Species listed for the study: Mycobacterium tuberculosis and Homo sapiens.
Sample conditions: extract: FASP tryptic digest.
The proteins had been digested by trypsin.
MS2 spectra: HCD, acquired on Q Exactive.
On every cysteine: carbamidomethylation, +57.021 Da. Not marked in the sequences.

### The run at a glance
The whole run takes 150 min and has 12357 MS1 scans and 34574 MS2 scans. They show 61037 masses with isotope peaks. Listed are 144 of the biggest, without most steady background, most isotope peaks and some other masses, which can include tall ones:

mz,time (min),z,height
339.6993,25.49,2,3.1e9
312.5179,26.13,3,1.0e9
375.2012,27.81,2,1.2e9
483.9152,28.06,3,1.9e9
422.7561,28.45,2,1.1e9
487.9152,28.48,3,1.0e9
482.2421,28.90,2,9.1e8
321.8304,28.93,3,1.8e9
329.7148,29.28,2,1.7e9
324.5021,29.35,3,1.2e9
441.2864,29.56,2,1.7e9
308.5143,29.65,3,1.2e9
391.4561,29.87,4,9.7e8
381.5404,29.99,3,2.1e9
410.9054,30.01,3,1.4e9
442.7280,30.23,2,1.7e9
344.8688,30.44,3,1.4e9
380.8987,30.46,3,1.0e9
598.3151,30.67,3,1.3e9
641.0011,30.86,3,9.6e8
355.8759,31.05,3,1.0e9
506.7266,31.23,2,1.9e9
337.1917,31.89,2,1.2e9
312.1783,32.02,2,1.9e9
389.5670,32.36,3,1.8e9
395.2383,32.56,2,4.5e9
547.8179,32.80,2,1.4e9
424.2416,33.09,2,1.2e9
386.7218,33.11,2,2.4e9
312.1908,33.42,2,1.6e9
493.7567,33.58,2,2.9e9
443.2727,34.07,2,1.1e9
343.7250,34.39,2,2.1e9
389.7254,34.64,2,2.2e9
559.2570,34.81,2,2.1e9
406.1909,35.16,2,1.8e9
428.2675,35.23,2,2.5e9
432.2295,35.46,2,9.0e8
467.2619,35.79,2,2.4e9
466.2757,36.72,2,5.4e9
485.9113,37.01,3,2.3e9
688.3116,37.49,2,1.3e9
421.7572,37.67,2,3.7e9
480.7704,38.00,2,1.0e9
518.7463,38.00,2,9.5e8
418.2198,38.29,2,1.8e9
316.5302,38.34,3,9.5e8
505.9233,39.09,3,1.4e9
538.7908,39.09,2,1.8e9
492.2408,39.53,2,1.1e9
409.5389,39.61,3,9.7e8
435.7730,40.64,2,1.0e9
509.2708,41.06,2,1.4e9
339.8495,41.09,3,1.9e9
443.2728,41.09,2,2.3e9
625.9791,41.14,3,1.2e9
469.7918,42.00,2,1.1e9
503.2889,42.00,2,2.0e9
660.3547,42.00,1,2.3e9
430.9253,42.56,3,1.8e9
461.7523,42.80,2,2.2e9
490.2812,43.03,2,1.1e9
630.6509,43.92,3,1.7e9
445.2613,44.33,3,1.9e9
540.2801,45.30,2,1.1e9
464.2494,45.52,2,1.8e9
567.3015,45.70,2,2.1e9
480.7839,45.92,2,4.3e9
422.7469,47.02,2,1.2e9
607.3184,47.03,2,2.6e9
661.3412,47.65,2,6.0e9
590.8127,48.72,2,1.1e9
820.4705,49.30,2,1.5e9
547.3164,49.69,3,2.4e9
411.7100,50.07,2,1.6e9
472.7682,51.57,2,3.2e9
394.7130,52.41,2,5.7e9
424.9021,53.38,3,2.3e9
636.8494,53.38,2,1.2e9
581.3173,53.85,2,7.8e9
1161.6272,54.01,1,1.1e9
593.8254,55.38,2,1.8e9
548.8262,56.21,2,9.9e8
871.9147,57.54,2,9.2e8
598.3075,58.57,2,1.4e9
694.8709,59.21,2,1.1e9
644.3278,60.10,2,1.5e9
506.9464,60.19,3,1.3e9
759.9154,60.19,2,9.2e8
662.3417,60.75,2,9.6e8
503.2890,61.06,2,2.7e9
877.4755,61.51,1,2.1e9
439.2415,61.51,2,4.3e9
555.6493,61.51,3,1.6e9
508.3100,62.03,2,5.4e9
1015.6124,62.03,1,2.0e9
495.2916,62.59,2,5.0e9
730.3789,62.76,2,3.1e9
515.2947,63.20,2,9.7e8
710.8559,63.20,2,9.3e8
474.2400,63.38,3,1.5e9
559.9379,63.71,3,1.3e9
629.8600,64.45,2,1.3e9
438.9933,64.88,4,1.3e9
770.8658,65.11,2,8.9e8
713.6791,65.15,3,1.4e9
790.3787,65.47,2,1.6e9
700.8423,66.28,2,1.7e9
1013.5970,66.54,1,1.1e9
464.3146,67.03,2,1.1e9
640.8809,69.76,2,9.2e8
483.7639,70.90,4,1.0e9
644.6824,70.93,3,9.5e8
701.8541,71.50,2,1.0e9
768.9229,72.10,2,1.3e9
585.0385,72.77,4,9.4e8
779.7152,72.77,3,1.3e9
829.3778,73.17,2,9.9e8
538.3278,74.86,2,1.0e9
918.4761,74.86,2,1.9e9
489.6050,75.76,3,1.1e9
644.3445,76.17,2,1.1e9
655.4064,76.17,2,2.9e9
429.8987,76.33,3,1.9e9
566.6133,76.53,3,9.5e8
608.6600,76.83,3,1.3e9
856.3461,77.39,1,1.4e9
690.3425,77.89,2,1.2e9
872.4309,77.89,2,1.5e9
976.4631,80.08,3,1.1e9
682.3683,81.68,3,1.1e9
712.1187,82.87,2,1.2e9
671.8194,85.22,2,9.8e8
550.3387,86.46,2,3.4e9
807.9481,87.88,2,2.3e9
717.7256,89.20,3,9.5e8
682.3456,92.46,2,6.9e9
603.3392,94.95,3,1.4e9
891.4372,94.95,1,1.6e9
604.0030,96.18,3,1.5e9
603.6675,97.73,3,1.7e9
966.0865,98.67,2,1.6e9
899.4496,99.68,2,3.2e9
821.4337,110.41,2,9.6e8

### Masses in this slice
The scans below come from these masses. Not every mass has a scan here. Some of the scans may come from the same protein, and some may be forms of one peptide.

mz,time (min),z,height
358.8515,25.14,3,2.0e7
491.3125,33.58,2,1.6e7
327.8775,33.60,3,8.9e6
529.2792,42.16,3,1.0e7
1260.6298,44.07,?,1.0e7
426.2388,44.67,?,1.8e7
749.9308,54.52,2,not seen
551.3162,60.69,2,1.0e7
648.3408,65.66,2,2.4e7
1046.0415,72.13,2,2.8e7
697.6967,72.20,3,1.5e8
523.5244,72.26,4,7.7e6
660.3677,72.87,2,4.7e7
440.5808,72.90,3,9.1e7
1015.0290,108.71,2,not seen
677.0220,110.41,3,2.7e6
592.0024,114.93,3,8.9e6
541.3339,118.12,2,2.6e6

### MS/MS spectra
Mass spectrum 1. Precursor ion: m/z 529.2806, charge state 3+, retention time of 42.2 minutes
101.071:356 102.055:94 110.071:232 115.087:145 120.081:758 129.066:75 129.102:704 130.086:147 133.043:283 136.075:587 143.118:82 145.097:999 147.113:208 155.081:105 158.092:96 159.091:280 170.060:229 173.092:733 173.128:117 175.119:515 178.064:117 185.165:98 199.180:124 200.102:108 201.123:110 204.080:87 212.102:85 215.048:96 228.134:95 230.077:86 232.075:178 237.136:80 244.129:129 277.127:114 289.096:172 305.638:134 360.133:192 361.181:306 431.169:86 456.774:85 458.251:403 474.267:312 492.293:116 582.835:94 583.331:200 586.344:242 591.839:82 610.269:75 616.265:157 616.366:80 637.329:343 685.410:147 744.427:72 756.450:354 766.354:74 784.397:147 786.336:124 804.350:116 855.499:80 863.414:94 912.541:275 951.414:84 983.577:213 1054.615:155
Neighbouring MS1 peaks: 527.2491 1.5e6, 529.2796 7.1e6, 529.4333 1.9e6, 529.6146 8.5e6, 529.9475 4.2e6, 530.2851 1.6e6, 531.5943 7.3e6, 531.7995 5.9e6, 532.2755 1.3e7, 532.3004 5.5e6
Assignments: {"175.119": "y1 +R", "458.251": "y3 +PW", "586.344": "y4 +K", "685.410": "y5 +V", "756.450": "y6 +A", "912.541": "y8 +GV", "456.774": "y8 2+", "983.577": "y9 +A", "492.293": "y9 2+", "1054.615": "y10 +A", "591.839": "y11 2+ +Q", "173.092": "b2 +TA", "244.129": "b3 +A", "158.092": "y1-NH3", "583.331": "y11-NH3 2+", "155.081": "b2-H2O", "145.097": "a2", "200.102": "int. AAG", "228.134": "int. AGV", "360.133": "int. ACQ", "431.169": "int. AACQ", "101.071": "immonium Q", "133.043": "immonium C(cam)", "159.091": "immonium W"}
Putative IDs:
- TAACQAAGVAVKPWR 0.99
Source protein: IgGFc-binding protein (FCGBP, Q9Y6R7)

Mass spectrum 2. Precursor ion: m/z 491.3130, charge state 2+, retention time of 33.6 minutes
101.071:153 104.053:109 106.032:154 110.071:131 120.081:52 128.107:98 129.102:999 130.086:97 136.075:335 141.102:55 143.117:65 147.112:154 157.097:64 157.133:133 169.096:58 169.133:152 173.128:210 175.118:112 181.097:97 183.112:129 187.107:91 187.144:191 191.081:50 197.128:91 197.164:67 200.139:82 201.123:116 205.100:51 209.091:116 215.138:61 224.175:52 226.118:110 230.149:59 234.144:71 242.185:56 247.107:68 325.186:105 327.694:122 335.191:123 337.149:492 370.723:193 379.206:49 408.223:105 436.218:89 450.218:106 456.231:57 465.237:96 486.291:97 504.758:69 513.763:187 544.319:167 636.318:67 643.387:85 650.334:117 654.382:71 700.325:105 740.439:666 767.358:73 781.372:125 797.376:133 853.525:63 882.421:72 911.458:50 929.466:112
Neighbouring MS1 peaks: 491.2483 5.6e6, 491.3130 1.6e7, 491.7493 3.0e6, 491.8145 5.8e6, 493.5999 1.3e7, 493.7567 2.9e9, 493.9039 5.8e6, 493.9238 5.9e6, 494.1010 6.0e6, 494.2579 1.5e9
Assignments: {"175.118": "y1 +R", "544.319": "y4 +QLQ", "643.387": "y5 +V", "740.439": "y6 +P", "370.723": "y6 2+", "853.525": "y7 +L", "242.185": "b2 +KL", "224.175": "b2-H2O", "101.071": "immonium Q"}
Putative IDs:
- KLPVQLQR 0.99
Source protein: Stomatin (STOM, P27105)

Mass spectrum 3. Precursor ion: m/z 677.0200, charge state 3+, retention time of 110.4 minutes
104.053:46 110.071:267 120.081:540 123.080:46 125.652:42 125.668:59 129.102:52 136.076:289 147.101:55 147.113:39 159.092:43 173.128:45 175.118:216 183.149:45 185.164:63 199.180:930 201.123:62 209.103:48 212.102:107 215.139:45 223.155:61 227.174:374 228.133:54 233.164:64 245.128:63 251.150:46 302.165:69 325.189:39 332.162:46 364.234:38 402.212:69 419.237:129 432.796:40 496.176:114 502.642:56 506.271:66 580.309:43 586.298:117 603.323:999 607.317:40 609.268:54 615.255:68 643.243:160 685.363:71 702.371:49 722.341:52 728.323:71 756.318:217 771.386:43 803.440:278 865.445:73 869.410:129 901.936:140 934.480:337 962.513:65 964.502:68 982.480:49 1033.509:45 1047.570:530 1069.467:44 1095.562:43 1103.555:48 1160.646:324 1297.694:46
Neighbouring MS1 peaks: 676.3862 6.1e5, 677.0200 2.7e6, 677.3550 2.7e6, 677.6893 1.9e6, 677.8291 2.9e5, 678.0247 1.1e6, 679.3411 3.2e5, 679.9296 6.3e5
Assignments: {"175.118": "y1 +R", "419.237": "y3 +PF", "506.271": "y4 +S", "603.323": "y5 +P", "302.165": "y5 2+", "803.440": "y7 +SI", "934.480": "y8 +M", "1047.570": "y9 +L", "1160.646": "y10 +L", "1297.694": "y11 +H", "901.936": "y16 2+", "227.174": "b2 +LL", "869.410": "b8", "982.480": "b9 +L", "1095.562": "b10 +L", "402.212": "y3-NH3", "245.128": "y4-NH3 2+", "586.298": "y5-NH3", "964.502": "b9-H2O", "199.180": "a2", "173.128": "int. SI-CO", "201.123": "int. SI", "209.103": "int. AH", "223.155": "int. HL-CO", "251.150": "int. HL", "332.162": "int. LMS", "364.234": "int. HLL", "104.053": "immonium M", "110.071": "immonium H", "120.081": "immonium F"}
Putative IDs:
- LLFDGDAHLLMSIPSPFR 0.99
Source protein: IgGFc-binding protein (FCGBP, Q9Y6R7)

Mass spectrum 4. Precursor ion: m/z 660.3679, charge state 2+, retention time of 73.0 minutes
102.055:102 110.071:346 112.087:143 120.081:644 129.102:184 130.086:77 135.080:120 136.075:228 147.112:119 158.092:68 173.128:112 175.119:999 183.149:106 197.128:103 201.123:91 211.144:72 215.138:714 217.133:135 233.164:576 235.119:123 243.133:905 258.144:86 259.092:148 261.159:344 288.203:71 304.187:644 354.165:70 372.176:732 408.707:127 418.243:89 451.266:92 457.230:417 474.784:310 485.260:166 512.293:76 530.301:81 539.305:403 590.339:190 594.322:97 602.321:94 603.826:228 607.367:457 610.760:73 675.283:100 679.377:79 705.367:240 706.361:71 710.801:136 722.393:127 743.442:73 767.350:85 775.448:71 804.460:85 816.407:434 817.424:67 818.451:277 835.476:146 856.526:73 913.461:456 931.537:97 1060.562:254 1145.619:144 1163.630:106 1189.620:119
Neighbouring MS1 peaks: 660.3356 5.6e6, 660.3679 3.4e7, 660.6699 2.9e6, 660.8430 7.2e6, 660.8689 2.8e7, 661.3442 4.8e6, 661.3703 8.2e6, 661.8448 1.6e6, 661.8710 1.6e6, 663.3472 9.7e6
Assignments: {"175.119": "y1 +R", "607.367": "y4 +YLR", "722.393": "y5 +D", "835.476": "y6 +L", "418.243": "y6 2+", "474.784": "y7 2+ +I", "539.305": "y8 2+ +E", "603.826": "y9 2+ +E", "243.133": "b2 +IE", "372.176": "b3 +E", "485.260": "b4 +I", "1145.619": "b9", "158.092": "y1-NH3", "590.339": "y4-NH3", "705.367": "y5-NH3", "818.451": "y6-NH3", "931.537": "y7-NH3", "530.301": "y8-H2O 2+", "1189.620": "y9-NH3", "354.165": "b3-H2O", "215.138": "a2", "259.092": "int. EE", "102.055": "immonium E", "112.087": "immonium R-NH3", "136.075": "immonium Y"}
Putative IDs:
- IEEILDYLRR 0.99
Source protein: Carbonic anhydrase 6 (CA6, P23280)

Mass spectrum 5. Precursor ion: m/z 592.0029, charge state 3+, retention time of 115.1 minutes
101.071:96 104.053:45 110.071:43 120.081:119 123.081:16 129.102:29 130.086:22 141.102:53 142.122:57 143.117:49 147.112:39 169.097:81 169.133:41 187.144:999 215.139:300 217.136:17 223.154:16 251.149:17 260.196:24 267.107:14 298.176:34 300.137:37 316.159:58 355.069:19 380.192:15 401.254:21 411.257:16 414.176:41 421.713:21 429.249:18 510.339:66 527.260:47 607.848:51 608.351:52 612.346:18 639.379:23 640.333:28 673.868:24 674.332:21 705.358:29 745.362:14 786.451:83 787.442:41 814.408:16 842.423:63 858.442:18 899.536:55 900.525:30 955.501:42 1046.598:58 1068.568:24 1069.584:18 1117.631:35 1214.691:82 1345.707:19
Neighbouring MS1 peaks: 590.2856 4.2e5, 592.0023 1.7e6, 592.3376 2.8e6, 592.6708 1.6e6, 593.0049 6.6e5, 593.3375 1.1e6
Assignments: {"147.112": "y1 +K", "260.196": "y2 +I", "187.144": "y3 2+ +I", "510.339": "y4 +H", "639.379": "y5 +E", "786.451": "y6 +F", "899.536": "y7 +I", "1046.598": "y8 +F", "1117.631": "y9 +A", "1214.691": "y10 +P", "607.848": "y10 2+", "215.139": "b2 +TI", "129.102": "y1-H2O", "130.086": "y1-NH3", "298.176": "b3-H2O", "411.257": "b4-H2O", "141.102": "int. PA-CO", "169.097": "int. PA", "223.154": "int. HI-CO", "251.149": "int. HI", "267.107": "int. EH", "300.137": "int. MPA", "380.192": "int. EHI", "414.176": "int. FEH", "429.249": "int. PAFI", "527.260": "int. IFEH", "705.358": "int. PAFIFE", "104.053": "immonium M", "110.071": "immonium H", "120.081": "immonium F", "608.351": "y10 2+ isotope"}
Putative IDs:
- TITIMPAFIFEHIIK 0.99
Source protein: Syntenin-1 (SDCBP, O00560)

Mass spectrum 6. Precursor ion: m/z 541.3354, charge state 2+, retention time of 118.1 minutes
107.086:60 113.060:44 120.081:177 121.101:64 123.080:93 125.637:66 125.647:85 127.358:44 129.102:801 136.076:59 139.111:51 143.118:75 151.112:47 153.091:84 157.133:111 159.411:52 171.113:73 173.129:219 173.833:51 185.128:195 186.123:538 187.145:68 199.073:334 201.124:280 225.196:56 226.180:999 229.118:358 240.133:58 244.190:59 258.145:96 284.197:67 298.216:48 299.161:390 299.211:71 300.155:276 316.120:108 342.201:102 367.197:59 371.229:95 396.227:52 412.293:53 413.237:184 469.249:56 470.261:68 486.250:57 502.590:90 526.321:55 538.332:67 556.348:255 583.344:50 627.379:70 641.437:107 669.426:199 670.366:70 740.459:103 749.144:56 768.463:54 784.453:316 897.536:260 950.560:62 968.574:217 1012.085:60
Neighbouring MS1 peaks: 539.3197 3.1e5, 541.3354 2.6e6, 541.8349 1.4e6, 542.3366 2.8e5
Assignments: {"258.145": "y2 +Q[Ammonia-loss]K", "371.229": "y3 +I", "556.348": "y5 +GK", "669.426": "y6 +L", "897.536": "y8 +DL", "968.574": "y9 +A", "185.128": "b2 +LA", "300.155": "b3 +D", "413.237": "b4 +L", "526.321": "b5 +L", "583.344": "b6 +G", "129.102": "y1-H2O", "240.133": "y2-H2O", "950.560": "y9-H2O", "157.133": "a2", "284.197": "int. LLG", "342.201": "int. DLL", "412.293": "int. LLGK"}
Putative IDs:
- LADLLGKIQ[Ammonia-loss]K 0.75
- something unlisted 0.25
Source protein: Cytoplasmic dynein 1 heavy chain 1 (DYNC1H1, Q14204), if the peptide is right

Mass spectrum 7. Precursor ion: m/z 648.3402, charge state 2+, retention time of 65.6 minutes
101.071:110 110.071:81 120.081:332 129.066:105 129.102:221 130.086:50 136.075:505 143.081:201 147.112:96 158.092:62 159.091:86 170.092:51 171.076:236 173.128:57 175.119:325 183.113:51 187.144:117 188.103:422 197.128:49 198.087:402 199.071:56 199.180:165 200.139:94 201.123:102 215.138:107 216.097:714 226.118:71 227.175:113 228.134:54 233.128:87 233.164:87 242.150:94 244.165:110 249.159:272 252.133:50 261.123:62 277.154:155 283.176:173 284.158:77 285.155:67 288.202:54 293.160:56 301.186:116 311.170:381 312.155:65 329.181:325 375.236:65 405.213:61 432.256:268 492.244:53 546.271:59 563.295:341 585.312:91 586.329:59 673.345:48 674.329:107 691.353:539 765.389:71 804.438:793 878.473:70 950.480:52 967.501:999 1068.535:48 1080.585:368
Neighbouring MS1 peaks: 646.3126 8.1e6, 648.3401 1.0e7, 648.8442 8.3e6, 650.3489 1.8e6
Assignments: {"175.119": "y1 +R", "288.202": "y2 +L", "375.236": "y3 +S", "432.256": "y4 +G", "563.295": "y5 +M", "691.353": "y6 +Q", "804.438": "y7 +L", "967.501": "y8 +Y", "1080.585": "y9 +L", "216.097": "b2 +NT", "329.181": "b3 +L", "492.244": "b4 +Y", "158.092": "y1-NH3", "546.271": "y5-NH3", "673.345": "y6-H2O", "674.329": "y6-NH3", "950.480": "y8-NH3", "198.087": "b2-H2O", "199.071": "b2-NH3", "311.170": "b3-H2O", "312.155": "b3-NH3", "188.103": "a2", "301.186": "a3", "173.128": "int. SL-CO", "183.113": "int. SL-H2O", "187.144": "int. TL-CO", "197.128": "int. TL-H2O", "201.123": "int. SL", "215.138": "int. TL", "242.150": "int. LQ", "249.159": "int. LY-CO", "277.154": "int. LY", "405.213": "int. YLQ", "101.071": "immonium Q", "136.075": "immonium Y"}
Putative IDs:
- NTLYLQMGSLR 0.99
Source protein: Immunoglobulin heavy variable 3-64 (IGHV3-64, A0A075B6Q5)

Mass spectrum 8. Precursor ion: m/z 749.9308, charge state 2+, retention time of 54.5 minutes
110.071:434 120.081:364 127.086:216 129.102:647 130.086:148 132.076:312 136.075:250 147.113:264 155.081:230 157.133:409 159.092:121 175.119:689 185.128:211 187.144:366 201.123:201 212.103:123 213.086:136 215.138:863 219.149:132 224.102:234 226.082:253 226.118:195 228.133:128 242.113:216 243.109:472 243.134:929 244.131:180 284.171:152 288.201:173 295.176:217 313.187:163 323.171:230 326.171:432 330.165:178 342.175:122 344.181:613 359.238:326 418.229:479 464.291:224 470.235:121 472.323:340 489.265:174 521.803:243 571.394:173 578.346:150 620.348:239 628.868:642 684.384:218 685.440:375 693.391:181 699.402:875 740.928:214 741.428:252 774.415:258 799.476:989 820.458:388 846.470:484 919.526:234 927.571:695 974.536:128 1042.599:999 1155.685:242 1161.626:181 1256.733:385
Assignments: {"175.119": "y1 +R", "288.201": "y2 +I", "359.238": "y3 +A", "472.323": "y4 +L", "571.394": "y5 +V", "685.440": "y6 +N", "799.476": "y7 +N", "927.571": "y8 +K", "464.291": "y8 2+", "1042.599": "y9 +D", "521.803": "y9 2+", "1155.685": "y10 +L", "578.346": "y10 2+", "1256.733": "y11 +T", "628.868": "y11 2+", "693.391": "y12 2+ +E", "243.134": "b2 +LE", "344.181": "b3 +T", "684.384": "y12-H2O 2+", "326.171": "b3-H2O", "215.138": "a2", "740.928": "precursor-H2O 2+", "157.133": "int. LA-CO", "185.128": "int. LA", "244.131": "int. DK", "330.165": "int. TLD", "741.428": "precursor-H2O 2+ isotope"}
Putative IDs:
- LETLDKNNVLAIR 0.99
Source protein: Olfactomedin-4 (OLFM4, Q6UX06)

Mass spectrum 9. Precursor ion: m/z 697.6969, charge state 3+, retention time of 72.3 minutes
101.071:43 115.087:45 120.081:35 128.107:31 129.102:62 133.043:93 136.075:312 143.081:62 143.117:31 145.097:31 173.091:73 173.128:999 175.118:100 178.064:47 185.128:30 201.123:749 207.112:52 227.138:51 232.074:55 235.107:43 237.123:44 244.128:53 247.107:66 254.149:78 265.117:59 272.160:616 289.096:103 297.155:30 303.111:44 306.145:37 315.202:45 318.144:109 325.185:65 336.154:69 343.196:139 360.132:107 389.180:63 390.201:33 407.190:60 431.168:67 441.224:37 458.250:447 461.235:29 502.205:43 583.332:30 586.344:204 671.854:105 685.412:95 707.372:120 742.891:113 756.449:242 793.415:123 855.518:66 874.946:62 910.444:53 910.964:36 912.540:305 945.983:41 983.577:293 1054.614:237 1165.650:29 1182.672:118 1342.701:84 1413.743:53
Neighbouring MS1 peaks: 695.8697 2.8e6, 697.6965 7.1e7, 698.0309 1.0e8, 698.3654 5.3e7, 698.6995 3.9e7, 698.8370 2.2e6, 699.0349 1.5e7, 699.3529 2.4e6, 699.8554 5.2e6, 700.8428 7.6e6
Relative to scan 1, the neutral mass is about 505.25 Da heavier. Recurring here: scan 1's y1, y3, y4, y5, y6, y8, y9 and y10.
Assignments: {"175.118": "y1 +R", "458.250": "y3 +PW", "586.344": "y4 +K", "685.412": "y5 +V", "756.449": "y6 +A", "855.518": "y7 +V", "912.540": "y8 +G", "983.577": "y9 +A", "1054.614": "y10 +A", "1182.672": "y11 +Q", "1342.701": "y12 +C", "671.854": "y12 2+", "1413.743": "y13 +A", "707.372": "y13 2+", "742.891": "y14 2+ +A", "793.415": "y15 2+ +T", "874.946": "y16 2+ +Y", "945.983": "y18 2+ +AA", "201.123": "b2 +SL", "272.160": "b3 +A", "343.196": "b4 +A", "441.224": "y3-NH3", "1165.650": "y11-NH3", "583.332": "y11-NH3 2+", "254.149": "b3-H2O", "325.185": "b4-H2O", "173.128": "a2", "315.202": "a4", "115.087": "int. AA-CO", "143.081": "int. AA", "145.097": "int. TA-CO", "173.091": "int. TA", "185.128": "int. LA", "207.112": "int. AY-CO", "232.074": "int. AC", "235.107": "int. AY", "237.123": "int. YT-CO", "244.128": "int. TAA", "247.107": "int. YT-H2O", "265.117": "int. YT", "289.096": "int. CQ", "303.111": "int. AAC", "306.145": "int. AAY", "318.144": "int. AYT-H2O", "336.154": "int. AYT", "360.132": "int. ACQ", "407.190": "int. AAYT", "431.168": "int. AACQ", "101.071": "immonium Q", "133.043": "immonium C(cam)", "136.075": "immonium Y"}
Putative IDs:
- SLAAYTAACQAAGVAVKPWR 0.99
Source protein: IgGFc-binding protein (FCGBP, Q9Y6R7)

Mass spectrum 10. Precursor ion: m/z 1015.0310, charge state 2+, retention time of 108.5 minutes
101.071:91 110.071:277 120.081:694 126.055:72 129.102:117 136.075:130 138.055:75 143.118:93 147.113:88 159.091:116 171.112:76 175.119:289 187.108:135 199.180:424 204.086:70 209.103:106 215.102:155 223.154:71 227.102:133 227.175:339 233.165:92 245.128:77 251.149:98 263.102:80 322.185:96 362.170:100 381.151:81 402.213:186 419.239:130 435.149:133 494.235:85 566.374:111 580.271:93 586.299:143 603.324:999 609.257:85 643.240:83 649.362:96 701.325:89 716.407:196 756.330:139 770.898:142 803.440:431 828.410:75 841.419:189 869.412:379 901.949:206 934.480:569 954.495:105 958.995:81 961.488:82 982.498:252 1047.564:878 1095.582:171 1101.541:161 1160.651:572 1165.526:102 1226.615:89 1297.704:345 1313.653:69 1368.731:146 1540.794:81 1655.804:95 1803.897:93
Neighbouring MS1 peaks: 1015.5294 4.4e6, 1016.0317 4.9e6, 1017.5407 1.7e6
Same neutral mass as scan 3, in a different charge state, but 2 min earlier. The peaks in common include that scan's y3, y5, y7, y8, y9, y10, y11 and y16 2+.
Assignments: {"175.119": "y1 +R", "322.185": "y2 +F", "419.239": "y3 +P", "603.324": "y5 +PS", "716.407": "y6 +I", "803.440": "y7 +S", "934.480": "y8 +M", "1047.564": "y9 +L", "1160.651": "y10 +L", "1297.704": "y11 +H", "649.362": "y11 2+", "1368.731": "y12 +A", "1540.794": "y14 +GD", "770.898": "y14 2+", "1655.804": "y15 +D", "828.410": "y15 2+", "901.949": "y16 2+ +F", "227.175": "b2 +LL", "869.412": "b8", "982.498": "b9 +L", "1095.582": "b10 +L", "1226.615": "b11 +M", "1313.653": "b12 +S", "402.213": "y3-NH3", "586.299": "y5-NH3", "199.180": "a2", "841.419": "a8", "209.103": "int. AH", "223.154": "int. HL-CO", "245.128": "int. PF", "251.149": "int. HL", "263.102": "int. FD", "381.151": "int. GDAH", "435.149": "int. FDGD", "110.071": "immonium H", "120.081": "immonium F"}
Putative IDs:
- LLFDGDAHLLMSIPSPFR 0.99
Source protein: IgGFc-binding protein (FCGBP, Q9Y6R7)

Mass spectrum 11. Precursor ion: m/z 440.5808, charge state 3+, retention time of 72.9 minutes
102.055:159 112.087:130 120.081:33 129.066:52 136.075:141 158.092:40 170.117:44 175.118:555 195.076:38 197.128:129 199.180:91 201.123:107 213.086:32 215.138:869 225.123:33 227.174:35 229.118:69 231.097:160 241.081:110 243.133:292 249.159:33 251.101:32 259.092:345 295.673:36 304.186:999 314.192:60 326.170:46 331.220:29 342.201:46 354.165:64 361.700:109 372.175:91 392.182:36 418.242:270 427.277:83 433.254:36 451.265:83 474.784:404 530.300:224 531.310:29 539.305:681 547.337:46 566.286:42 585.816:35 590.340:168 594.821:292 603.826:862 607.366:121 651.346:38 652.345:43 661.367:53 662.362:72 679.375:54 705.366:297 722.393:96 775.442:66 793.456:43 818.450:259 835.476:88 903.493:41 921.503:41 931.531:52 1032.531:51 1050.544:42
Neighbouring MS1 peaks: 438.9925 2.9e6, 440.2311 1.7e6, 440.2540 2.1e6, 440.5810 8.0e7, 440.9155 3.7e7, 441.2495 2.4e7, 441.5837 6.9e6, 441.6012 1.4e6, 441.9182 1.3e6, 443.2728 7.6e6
Same neutral mass as scan 4, at another charge and at about the same time. Shared peaks include that scan's y1, y4, y5, y6, y6 2+, y7 2+, y8 2+ and y9 2+.
Assignments: {"175.118": "y1 +R", "331.220": "y2 +R", "607.366": "y4 +YL", "304.186": "y4 2+", "722.393": "y5 +D", "361.700": "y5 2+", "835.476": "y6 +L", "418.242": "y6 2+", "474.784": "y7 2+ +I", "539.305": "y8 2+ +E", "603.826": "y9 2+ +E", "243.133": "b2 +IE", "372.175": "b3 +E", "158.092": "y1-NH3", "314.192": "y2-NH3", "427.277": "y3-NH3", "590.340": "y4-NH3", "295.673": "y4-NH3 2+", "705.366": "y5-NH3", "818.450": "y6-NH3", "931.531": "y7-NH3", "530.300": "y8-H2O 2+", "594.821": "y9-H2O 2+", "225.123": "b2-H2O", "354.165": "b3-H2O", "215.138": "a2", "199.180": "int. IL-CO", "201.123": "int. LD-CO", "227.174": "int. IL", "229.118": "int. LD", "231.097": "int. EE-CO", "241.081": "int. EE-H2O", "259.092": "int. EE", "342.201": "int. ILD", "392.182": "int. LDY", "433.254": "int. YLR", "102.055": "immonium E", "112.087": "immonium R-NH3", "136.075": "immonium Y"}
Putative IDs:
- IEEILDYLRR 0.99
Source protein: Carbonic anhydrase 6 (CA6, P23280)

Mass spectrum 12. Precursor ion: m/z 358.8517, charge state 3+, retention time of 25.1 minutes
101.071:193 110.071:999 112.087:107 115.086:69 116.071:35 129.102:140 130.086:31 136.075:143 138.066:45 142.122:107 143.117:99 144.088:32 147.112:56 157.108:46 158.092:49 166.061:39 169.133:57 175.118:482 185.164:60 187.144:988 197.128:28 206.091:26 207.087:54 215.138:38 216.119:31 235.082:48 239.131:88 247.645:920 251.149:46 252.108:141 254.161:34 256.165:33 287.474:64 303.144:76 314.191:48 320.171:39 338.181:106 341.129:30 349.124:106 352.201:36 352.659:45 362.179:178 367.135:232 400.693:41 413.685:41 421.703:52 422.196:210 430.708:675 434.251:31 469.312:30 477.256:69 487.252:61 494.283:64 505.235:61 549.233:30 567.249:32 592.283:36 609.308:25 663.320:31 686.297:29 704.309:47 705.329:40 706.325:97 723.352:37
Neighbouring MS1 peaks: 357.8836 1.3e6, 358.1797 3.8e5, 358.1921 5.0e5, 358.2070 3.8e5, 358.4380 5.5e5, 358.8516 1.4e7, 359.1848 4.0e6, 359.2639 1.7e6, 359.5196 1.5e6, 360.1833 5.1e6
Assignments: {"175.118": "y1 +R", "494.283": "y3 +YR", "247.645": "y3 2+", "609.308": "y4 +D", "723.352": "y5 +N", "362.179": "y5 2+", "430.708": "y6 2+ +H", "287.474": "y6 3+", "487.252": "y7 2+ +I", "215.138": "b2 +TI", "352.201": "b3 +H", "157.108": "y1-H2O", "158.092": "y1-NH3", "314.191": "y2-NH3", "477.256": "y3-NH3", "239.131": "y3-NH3 2+", "592.283": "y4-NH3", "706.325": "y5-NH3", "421.703": "y6-H2O 2+", "422.196": "y6-NH3 2+", "197.128": "b2-H2O", "187.144": "a2", "251.149": "int. IH", "252.108": "int. HN", "320.171": "int. YR", "367.135": "int. HND", "110.071": "immonium H", "112.087": "immonium R-NH3", "136.075": "immonium Y"}
Putative IDs:
- TIHNDYRR 0.99
Source protein: Carbonic anhydrase 6 (CA6, P23280)

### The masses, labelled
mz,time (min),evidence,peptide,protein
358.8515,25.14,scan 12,TIHNDYRR,CA6
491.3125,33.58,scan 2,KLPVQLQR,STOM
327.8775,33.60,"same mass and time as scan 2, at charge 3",KLPVQLQR,STOM
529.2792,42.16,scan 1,TAACQAAGVAVKPWR,FCGBP
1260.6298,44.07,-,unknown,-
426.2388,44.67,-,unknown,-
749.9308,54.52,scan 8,LETLDKNNVLAIR,OLFM4
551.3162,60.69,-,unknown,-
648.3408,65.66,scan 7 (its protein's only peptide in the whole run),NTLYLQMGSLR,IGHV3-64 (rests on one peptide)
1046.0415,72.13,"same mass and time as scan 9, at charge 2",SLAAYTAACQAAGVAVKPWR,FCGBP
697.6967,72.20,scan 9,SLAAYTAACQAAGVAVKPWR,FCGBP
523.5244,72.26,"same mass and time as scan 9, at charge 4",SLAAYTAACQAAGVAVKPWR,FCGBP
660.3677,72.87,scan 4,IEEILDYLRR,CA6
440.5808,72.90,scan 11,IEEILDYLRR,CA6
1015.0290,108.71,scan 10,LLFDGDAHLLMSIPSPFR,FCGBP
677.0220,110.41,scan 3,LLFDGDAHLLMSIPSPFR,FCGBP
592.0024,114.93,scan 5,TITIMPAFIFEHIIK,SDCBP
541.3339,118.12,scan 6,LADLLGKIQ[Ammonia-loss]K (uncertain),"DYNC1H1, if the peptide is right"

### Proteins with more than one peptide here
- Scans 1, 3, 9 and 10: 3 peptides of IgGFc-binding protein (FCGBP, Q9Y6R7). These scans cover residues 4962-4979 and 5093-5112 of its 5405 residues.
- Scans 4, 11 and 12: 2 peptides of Carbonic anhydrase 6 (CA6, P23280). These scans cover residues 258-265 and 296-305 of its 308 residues.